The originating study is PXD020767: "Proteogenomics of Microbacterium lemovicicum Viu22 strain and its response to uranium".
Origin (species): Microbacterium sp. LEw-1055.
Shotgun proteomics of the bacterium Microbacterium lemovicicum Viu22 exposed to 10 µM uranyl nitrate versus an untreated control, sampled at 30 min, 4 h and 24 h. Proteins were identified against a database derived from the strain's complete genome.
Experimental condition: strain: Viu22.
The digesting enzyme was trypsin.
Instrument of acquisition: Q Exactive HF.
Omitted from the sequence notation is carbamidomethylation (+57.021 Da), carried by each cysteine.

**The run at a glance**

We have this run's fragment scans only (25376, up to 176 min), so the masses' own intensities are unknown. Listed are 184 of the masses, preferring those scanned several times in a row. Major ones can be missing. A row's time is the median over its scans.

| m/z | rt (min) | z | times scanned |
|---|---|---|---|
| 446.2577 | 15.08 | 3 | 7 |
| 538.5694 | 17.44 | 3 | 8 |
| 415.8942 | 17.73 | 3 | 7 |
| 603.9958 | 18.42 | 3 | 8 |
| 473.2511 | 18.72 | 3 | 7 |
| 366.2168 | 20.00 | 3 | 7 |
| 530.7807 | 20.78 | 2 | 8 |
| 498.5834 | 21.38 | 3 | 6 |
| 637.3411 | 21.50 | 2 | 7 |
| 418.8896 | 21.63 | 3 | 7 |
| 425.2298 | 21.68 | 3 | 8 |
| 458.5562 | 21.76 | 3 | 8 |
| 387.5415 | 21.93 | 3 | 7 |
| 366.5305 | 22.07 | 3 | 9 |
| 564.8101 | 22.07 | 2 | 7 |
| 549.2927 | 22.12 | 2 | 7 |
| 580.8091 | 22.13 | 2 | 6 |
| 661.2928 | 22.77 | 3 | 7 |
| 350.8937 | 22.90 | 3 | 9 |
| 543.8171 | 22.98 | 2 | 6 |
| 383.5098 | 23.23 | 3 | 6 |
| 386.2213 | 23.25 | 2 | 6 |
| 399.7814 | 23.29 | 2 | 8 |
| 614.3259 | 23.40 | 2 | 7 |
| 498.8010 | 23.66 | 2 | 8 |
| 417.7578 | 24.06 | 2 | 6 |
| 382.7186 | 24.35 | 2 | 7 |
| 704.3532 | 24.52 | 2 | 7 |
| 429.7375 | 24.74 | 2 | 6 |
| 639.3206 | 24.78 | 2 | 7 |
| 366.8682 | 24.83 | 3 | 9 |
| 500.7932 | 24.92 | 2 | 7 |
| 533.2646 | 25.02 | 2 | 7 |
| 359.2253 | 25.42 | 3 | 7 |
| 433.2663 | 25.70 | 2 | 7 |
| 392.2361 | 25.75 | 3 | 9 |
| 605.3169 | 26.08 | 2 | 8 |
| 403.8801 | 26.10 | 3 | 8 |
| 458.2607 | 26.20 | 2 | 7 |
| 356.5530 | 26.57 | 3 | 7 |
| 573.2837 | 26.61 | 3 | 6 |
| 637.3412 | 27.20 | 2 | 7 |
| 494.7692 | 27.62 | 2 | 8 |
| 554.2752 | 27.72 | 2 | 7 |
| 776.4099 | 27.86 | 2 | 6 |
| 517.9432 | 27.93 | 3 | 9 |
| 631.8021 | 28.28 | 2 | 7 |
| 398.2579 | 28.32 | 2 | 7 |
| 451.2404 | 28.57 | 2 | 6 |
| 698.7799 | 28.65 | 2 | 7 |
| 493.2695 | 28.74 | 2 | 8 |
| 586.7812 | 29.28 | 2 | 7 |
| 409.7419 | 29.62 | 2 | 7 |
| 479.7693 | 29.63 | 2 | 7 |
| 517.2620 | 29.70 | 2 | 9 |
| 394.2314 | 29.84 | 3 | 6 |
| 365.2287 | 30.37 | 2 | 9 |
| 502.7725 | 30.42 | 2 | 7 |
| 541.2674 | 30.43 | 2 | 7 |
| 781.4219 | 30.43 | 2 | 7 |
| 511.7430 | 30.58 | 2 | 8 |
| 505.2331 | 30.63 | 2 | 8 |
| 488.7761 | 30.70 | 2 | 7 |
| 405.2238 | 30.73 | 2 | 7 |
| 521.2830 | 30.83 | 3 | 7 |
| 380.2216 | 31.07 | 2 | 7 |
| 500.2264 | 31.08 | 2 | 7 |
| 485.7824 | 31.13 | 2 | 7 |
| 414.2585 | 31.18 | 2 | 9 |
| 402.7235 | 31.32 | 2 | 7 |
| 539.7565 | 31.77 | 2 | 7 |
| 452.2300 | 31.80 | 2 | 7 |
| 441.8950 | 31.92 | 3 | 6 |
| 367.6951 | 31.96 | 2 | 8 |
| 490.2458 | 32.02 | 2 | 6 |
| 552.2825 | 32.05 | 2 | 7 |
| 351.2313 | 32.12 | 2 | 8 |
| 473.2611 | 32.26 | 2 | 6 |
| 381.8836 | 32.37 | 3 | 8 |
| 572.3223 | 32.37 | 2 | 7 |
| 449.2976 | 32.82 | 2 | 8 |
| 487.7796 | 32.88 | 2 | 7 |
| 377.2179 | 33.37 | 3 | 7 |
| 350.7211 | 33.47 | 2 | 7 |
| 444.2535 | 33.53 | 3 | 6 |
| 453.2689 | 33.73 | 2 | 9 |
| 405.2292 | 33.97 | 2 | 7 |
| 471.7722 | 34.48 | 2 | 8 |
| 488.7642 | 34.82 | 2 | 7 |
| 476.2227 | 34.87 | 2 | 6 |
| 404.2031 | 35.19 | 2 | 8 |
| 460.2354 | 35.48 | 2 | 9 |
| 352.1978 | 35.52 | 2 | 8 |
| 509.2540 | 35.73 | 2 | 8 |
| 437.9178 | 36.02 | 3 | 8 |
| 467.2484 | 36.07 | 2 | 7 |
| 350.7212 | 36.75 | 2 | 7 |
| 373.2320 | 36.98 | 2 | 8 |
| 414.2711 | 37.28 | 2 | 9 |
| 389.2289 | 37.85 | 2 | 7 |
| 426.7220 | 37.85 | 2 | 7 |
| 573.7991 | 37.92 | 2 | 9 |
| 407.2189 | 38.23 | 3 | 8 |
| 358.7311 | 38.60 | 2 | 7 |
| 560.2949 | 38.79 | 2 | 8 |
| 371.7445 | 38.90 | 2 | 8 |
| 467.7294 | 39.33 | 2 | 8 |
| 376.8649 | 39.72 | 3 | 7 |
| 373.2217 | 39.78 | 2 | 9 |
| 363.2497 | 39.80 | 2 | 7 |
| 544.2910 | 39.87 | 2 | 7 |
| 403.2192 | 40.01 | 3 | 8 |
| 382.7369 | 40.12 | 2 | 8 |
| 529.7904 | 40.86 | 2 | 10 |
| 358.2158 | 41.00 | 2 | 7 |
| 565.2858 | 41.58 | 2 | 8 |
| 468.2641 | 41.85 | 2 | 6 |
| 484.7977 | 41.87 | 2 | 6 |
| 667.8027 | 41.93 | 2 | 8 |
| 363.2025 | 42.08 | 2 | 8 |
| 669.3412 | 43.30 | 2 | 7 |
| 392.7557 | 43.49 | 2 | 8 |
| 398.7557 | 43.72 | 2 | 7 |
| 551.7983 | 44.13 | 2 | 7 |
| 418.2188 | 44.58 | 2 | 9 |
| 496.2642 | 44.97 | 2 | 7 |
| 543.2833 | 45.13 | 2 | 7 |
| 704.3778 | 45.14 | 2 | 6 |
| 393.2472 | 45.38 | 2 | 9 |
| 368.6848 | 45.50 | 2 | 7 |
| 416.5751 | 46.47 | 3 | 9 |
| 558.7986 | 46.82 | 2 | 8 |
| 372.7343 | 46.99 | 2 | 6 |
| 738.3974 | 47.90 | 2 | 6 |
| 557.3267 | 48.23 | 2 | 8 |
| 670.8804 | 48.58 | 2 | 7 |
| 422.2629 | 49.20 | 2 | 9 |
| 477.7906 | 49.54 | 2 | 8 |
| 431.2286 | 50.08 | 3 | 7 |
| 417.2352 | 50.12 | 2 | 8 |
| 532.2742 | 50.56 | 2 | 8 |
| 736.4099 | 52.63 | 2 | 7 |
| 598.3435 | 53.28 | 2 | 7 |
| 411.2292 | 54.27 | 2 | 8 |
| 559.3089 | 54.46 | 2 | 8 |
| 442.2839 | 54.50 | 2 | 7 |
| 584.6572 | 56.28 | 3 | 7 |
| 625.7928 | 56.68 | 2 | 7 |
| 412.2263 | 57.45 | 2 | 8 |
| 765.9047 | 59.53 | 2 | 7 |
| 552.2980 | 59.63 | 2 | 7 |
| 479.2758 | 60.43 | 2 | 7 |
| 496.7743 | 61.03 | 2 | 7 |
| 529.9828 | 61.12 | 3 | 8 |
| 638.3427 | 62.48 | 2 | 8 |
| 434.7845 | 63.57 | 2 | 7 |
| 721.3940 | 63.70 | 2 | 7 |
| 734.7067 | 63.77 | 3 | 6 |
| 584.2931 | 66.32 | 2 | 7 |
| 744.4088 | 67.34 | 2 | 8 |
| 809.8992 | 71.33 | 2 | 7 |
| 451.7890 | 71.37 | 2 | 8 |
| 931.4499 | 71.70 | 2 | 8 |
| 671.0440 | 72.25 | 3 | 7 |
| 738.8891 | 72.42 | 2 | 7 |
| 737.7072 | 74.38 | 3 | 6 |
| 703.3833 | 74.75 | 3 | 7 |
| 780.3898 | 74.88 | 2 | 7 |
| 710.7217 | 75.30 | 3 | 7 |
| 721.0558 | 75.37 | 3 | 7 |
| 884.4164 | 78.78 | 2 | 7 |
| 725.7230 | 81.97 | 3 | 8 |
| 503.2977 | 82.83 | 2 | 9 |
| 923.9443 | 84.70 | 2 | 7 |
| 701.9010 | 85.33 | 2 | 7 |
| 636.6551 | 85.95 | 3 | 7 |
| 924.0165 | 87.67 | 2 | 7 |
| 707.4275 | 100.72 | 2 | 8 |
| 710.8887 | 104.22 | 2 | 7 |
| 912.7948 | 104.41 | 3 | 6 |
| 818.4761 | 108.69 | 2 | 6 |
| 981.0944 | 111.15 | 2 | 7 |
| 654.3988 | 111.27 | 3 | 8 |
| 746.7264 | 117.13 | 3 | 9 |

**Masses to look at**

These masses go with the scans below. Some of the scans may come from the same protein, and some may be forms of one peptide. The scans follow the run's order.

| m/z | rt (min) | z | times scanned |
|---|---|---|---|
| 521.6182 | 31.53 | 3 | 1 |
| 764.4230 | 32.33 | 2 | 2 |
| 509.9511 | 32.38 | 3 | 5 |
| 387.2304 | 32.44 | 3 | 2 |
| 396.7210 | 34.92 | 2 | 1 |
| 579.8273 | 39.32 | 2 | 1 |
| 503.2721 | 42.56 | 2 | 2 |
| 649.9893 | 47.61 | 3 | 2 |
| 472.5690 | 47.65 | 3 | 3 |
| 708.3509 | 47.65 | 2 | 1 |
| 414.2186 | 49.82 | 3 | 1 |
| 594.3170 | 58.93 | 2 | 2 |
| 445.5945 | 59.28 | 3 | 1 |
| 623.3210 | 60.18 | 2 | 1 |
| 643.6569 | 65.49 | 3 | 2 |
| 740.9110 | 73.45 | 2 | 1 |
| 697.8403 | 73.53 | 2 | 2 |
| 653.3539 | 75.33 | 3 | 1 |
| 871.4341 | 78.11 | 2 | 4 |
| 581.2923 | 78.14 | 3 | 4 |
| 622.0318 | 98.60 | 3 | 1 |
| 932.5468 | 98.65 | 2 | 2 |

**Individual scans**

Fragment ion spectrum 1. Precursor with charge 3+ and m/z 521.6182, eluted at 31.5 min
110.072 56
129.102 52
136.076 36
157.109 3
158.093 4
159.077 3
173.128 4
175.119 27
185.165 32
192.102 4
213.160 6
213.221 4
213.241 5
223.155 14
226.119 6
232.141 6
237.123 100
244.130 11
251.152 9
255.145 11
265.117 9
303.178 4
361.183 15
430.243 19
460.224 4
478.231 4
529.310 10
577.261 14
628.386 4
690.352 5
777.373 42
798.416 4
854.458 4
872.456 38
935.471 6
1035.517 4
Best candidate: HLLRNDADVVSAPR
Estimated probability: 90%
Assignments: H immonium 110.072; y1-H2O 157.109; y1-NH3 158.093; y1 175.119; a2 223.155; b2 251.152; y2-NH3 255.145; y4 430.243; y5 529.310; y6 628.386; b8 935.471

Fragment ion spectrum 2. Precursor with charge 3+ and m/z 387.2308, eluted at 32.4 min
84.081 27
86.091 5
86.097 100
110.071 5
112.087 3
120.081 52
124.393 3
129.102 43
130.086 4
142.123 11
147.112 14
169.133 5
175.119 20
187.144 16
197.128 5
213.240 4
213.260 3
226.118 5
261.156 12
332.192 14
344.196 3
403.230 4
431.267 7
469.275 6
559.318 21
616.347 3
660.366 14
Best candidate: SGKPVFLVANK
Estimated probability: 90%
Assignments: K-NH3 immonium 84.081; L/I immonium 86.097; F immonium 120.081; y1-H2O 129.102; y1-NH3 130.086; y1 147.112; internal PV-CO 169.133; internal PV 197.128; y2 261.156; y3 332.192; internal PVF 344.196; y4 431.267; b5 469.275; b6 616.347

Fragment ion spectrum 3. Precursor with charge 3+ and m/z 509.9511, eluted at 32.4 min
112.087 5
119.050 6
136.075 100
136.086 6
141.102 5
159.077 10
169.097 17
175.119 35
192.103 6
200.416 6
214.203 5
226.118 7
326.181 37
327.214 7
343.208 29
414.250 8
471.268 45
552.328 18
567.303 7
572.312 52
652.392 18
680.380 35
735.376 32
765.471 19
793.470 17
Best candidate: IGRPQQLYTGAPAR
Estimated probability: 99%
Assignments: R-NH3 immonium 112.087; Y immonium 136.075; internal AP-CO 141.102; internal TG 159.077; internal AP 169.097; y1 175.119; internal PQ 226.118; y3-NH3 326.181; b3 327.214; y3 343.208; y4 414.250; y5 471.268; b5 552.328; y6 572.312; a6 652.392; b6 680.380; y7 735.376; a7 765.471; b7 793.470

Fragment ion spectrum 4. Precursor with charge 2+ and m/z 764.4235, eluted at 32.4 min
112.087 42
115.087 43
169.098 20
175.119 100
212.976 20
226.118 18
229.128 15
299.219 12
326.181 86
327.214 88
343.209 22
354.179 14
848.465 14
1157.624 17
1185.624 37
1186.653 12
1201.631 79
Same neutral mass as scan 3, at another charge and at about the same time. The peaks in common include scan 3's b3, y1 and y3.
Best candidate: IGRPQQLYTGAPAR
Estimated probability: 90%
Assignments: R-NH3 immonium 112.087; internal AP 169.098; y1 175.119; internal PQ 226.118; y2-NH3 229.128; a3 299.219; y3-NH3 326.181; b3 327.214; y3 343.209; internal PQQ 354.179; y8 848.465; y11 1201.631

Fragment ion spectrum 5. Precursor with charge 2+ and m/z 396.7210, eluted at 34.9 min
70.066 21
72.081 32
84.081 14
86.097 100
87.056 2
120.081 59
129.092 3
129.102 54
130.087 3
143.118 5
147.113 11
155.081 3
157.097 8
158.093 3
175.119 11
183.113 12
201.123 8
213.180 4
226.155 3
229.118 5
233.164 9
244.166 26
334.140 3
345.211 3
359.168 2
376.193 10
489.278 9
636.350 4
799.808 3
Best candidate: GVFLNSR
Estimated probability: 95%
Assignments: V immonium 72.081; L/I immonium 86.097; N immonium 87.056; F immonium 120.081; a2 129.102; b2 157.097; y1-NH3 158.093; y1 175.119; y3-NH3 359.168; y3 376.193; y4 489.278; y5 636.350

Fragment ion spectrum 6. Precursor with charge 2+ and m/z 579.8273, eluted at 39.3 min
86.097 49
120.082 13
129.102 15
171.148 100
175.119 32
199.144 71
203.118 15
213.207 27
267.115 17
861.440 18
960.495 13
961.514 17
Best candidate: VVVNELAGTTR
Estimated probability: 80%
Assignments: L/I immonium 86.097; a2 171.148; y1 175.119; b2 199.144; y8 861.440; y9 960.495

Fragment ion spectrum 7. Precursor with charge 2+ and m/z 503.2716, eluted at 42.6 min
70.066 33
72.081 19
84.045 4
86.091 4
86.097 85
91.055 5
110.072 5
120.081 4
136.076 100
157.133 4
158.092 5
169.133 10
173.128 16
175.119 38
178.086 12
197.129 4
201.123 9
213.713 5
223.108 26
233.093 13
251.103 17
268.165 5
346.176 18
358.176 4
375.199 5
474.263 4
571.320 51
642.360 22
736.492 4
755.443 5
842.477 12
Best candidate: YSLAPVAER
Estimated probability: 99%
Assignments: P immonium 70.066; V immonium 72.081; E-H2O immonium 84.045; L/I immonium 86.097; Y immonium 136.076; y1-NH3 158.092; internal PV-CO 169.133; internal SL-CO 173.128; y1 175.119; internal PV 197.129; internal SL 201.123; a2 223.108; b2-H2O 233.093; b2 251.103; internal APV 268.165; b3-H2O 346.176; y3-NH3 358.176; y3 375.199; y4 474.263; y5 571.320; y6 642.360; y7 755.443; y8 842.477

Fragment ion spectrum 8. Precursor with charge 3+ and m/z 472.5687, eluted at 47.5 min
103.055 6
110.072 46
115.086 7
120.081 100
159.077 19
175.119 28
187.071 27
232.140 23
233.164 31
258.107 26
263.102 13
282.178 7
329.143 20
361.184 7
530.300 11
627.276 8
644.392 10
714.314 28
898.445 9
Best candidate: IFDAAALSHEEGR
Estimated probability: 99%
Assignments: H immonium 110.072; F immonium 120.081; internal DA-CO 159.077; y1 175.119; internal DA 187.071; y2 232.140; a2 233.164; internal DAA 258.107; internal FD 263.102; internal DAAA 329.143; y3 361.184; y5 627.276; y6 714.314; y8 898.445

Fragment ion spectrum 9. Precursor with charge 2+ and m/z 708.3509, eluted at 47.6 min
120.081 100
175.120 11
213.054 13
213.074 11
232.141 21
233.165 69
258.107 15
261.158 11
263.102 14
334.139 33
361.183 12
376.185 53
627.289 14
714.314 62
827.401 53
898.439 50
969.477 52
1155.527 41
Same neutral mass as scan 8, in a different charge state and at about the same time. The peaks in common include scan 8's y1, y2, y3, y5, y6 and y8.
Best candidate: IFDAAALSHEEGR
Estimated probability: 99%
Assignments: F immonium 120.081; y1 175.120; y2 232.141; a2 233.165; internal DAA 258.107; b2 261.158; internal FD 263.102; internal FDA 334.139; y3 361.183; b3 376.185; y5 627.289; y6 714.314; y7 827.401; y8 898.439; y9 969.477; y11 1155.527

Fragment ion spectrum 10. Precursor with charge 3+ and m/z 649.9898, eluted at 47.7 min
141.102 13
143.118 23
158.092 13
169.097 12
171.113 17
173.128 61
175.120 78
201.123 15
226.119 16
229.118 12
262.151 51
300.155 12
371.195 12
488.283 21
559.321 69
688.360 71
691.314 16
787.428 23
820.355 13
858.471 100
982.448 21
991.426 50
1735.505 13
Best candidate: FRDGSQENGVAVEAAIER
Estimated probability: 99%
Assignments: internal VA-CO 143.118; y1-NH3 158.092; internal VA 171.113; y1 175.120; internal VE-CO 201.123; internal VE 229.118; internal AVE 300.155; internal AVEA 371.195; y4 488.283; y5 559.321; y6 688.360; b6 691.314; y7 787.428; b7 820.355; y8 858.471; b9 991.426

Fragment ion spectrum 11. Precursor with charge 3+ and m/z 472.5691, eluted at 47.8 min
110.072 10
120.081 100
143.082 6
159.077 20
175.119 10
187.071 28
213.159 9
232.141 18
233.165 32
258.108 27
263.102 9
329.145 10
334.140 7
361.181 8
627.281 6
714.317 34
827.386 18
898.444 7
The same precursor as scan 8 and at about the same time. The peaks in common include scan 8's y1, y2, y3, y5, y6 and y8.
Best candidate: IFDAAALSHEEGR
Estimated probability: 99%
Assignments: H immonium 110.072; F immonium 120.081; internal AA 143.082; internal DA-CO 159.077; y1 175.119; internal DA 187.071; y2 232.141; a2 233.165; internal DAA 258.108; internal FD 263.102; internal DAAA 329.145; internal FDA 334.140; y3 361.181; y5 627.281; y6 714.317; y7 827.386; y8 898.444

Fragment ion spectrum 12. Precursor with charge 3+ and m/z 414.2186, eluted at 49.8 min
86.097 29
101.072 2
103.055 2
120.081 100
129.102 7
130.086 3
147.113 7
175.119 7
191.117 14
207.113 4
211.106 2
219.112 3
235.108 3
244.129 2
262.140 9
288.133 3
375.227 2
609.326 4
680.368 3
Best candidate: not identified

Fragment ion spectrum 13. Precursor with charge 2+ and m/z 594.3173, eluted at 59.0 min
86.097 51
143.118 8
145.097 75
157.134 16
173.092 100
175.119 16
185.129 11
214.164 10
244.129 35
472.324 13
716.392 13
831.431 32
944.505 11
Best candidate: TAALDEDLIAR
Estimated probability: 99%
Assignments: L/I immonium 86.097; a2 145.097; internal AL-CO 157.134; b2 173.092; y1 175.119; internal AL 185.129; b3 244.129; y4 472.324; y6 716.392; y8 944.505

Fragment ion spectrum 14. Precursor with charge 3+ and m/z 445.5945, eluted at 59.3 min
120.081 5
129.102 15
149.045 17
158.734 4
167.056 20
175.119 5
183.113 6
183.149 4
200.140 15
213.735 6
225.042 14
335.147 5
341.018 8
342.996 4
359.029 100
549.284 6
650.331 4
Best candidate: KVFVPLTTLCR with an M+1 precursor
Estimated probability: 90%
Assignments: F immonium 120.081; y1 175.119; y2 335.147; y4 549.284; y5 650.331

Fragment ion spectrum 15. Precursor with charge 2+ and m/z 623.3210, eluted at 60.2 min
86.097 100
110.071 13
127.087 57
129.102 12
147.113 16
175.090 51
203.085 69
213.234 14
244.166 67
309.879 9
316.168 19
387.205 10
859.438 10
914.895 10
Best candidate: AMIAMAIANDPK
Estimated probability: 90%
Assignments: L/I immonium 86.097; y1-H2O 129.102; y1 147.113; a2 175.090; b2 203.085; y2 244.166; b3 316.168; b4 387.205; y8 859.438

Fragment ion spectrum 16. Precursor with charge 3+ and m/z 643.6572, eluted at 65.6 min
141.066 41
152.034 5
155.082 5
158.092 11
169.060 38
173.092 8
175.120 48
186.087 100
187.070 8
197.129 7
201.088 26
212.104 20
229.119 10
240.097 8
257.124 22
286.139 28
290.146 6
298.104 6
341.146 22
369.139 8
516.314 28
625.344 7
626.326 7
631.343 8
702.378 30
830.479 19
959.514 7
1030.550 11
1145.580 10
Best candidate: ANAEIGDLDAEKADLIDR
Estimated probability: 99%
Assignments: a2 158.092; b2-NH3 169.060; internal AE-CO 173.092; y1 175.120; b2 186.087; internal DA 187.070; internal AE 201.088; internal DL 229.119; b3-NH3 240.097; b3 257.124; internal IGD 286.139; y2 290.146; b4-NH3 369.139; y4 516.314; y5 631.343; y6 702.378; y7 830.479; y8 959.514; y9 1030.550; y10 1145.580

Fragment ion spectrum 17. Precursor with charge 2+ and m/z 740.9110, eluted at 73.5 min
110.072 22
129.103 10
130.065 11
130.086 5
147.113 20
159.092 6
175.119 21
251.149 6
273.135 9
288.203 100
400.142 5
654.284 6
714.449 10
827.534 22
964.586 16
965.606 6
Best candidate: SGGTDVHLVLVDLR
Estimated probability: 90%
Assignments: H immonium 110.072; y1 175.119; internal HL 251.149; y2 288.203; b5-H2O 400.142; b7 654.284; y6 714.449; y7 827.534; y8 964.586

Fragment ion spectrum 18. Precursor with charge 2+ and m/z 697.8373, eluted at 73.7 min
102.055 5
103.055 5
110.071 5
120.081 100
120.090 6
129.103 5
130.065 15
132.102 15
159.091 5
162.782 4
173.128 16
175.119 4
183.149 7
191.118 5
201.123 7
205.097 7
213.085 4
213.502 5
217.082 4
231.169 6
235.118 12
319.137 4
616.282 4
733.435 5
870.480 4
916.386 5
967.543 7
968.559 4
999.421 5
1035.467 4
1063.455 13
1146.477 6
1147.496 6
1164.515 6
Best candidate: FGNADRWSETVI
Estimated probability: 90%
Assignments: E immonium 102.055; F immonium 120.081; y1 132.102; W immonium 159.091; internal TV-CO 173.128; internal TV 201.123; b2 205.097; internal SE 217.082; y2 231.169; b3 319.137; a9 1035.467; b9 1063.455; b10 1164.515

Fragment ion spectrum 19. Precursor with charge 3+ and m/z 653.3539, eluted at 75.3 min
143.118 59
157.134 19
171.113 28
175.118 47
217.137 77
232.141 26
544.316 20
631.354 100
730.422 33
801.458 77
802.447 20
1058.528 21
Best candidate: LEGPDRFATAVAVSQAIGR
Estimated probability: 90%
Assignments: internal AV-CO 143.118; internal AV 171.113; y1 175.118; y2 232.141; y5 544.316; y6 631.354; y7 730.422; y8 801.458; b10 1058.528

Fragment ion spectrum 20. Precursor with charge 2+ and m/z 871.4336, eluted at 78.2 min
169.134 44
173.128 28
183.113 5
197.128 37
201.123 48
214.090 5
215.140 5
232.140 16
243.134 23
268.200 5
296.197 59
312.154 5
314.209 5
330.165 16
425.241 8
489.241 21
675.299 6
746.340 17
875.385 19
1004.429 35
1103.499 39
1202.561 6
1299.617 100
Best candidate: LSLEPVVEEAADQEGR
Estimated probability: 99%
Assignments: internal PV-CO 169.134; a2 173.128; b2-H2O 183.113; internal PV 197.128; b2 201.123; internal LE-CO 215.140; y2 232.140; internal LE 243.134; b3-H2O 296.197; internal SLE-H2O 312.154; b3 314.209; internal SLE 330.165; b4-H2O 425.241; y4 489.241; y6 675.299; y7 746.340; y8 875.385; y9 1004.429; y10 1103.499; y11 1202.561; y12 1299.617

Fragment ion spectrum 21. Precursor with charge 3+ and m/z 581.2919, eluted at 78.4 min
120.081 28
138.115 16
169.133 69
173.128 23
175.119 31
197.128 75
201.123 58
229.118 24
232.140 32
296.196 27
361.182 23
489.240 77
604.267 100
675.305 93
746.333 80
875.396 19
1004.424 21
The same neutral mass as scan 20, in a different charge state and at about the same time. Shared peaks include scan 20's b2, y2, y4, y6, y7 and y9.
Best candidate: LSLEPVVEEAADQEGR
Estimated probability: 99%
Assignments: internal PV-CO 169.133; a2 173.128; y1 175.119; internal PV 197.128; b2 201.123; internal VE 229.118; y2 232.140; b3-H2O 296.196; y3 361.182; y4 489.240; y5 604.267; y6 675.305; y7 746.333; y9 1004.424

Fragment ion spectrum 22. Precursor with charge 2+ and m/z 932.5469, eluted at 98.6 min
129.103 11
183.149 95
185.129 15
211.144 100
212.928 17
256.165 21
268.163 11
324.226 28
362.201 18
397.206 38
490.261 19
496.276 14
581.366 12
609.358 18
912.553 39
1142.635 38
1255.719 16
Best candidate: LPIGEVITEPLLVQGASK
Estimated probability: 90%
Assignments: y1-H2O 129.103; a2 183.149; b2 211.144; internal PIG 268.163; b3 324.226; y4 362.201; internal PIGE 397.206; y5 490.261; internal PIGEV 496.276; a6 581.366; b6 609.358; y9 912.553; y11 1142.635; y12 1255.719

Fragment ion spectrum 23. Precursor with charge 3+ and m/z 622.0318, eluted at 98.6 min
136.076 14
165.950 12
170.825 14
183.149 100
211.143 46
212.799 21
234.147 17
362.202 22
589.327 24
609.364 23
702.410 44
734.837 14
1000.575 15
The same neutral mass as scan 22, in a different charge state and at about the same time. Recurring here: that scan's b2, b6 and y4.
Best candidate: LPIGEVITEPLLVQGASK
Estimated probability: 90%
Assignments: a2 183.149; b2 211.143; y2 234.147; y4 362.202; y6 589.327; b6 609.364; y7 702.410

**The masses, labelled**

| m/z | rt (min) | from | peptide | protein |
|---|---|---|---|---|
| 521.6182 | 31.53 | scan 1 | HLLRNDADVVSAPR | - |
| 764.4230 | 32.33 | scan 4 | IGRPQQLYTGAPAR | - |
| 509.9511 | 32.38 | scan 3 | IGRPQQLYTGAPAR | - |
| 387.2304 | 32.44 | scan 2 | SGKPVFLVANK | der |
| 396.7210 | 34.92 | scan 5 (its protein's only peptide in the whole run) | GVFLNSR | Alpha/beta hydrolase (A0A2T7WED2) (rests on one peptide) |
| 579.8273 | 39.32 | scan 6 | VVVNELAGTTR (uncertain) | a variant or close relative of der, if the peptide is right |
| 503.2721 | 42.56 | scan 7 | YSLAPVAER | - |
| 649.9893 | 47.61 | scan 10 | FRDGSQENGVAVEAAIER | - |
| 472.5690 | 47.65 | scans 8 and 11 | IFDAAALSHEEGR | - |
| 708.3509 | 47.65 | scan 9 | IFDAAALSHEEGR | - |
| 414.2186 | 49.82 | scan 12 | unlabelled | - |
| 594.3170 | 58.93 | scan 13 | TAALDEDLIAR | - |
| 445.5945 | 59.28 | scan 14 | KVFVPLTTLCR with an M+1 precursor | - |
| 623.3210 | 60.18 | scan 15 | AMIAMAIANDPK | - |
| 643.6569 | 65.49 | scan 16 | ANAEIGDLDAEKADLIDR | - |
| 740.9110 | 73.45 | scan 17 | SGGTDVHLVLVDLR | glyA |
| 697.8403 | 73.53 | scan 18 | FGNADRWSETVI | - |
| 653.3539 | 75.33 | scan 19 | LEGPDRFATAVAVSQAIGR | - |
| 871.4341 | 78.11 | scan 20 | LSLEPVVEEAADQEGR | - |
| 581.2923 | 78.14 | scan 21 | LSLEPVVEEAADQEGR | - |
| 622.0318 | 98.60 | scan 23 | LPIGEVITEPLLVQGASK | - |
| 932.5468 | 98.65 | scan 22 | LPIGEVITEPLLVQGASK | - |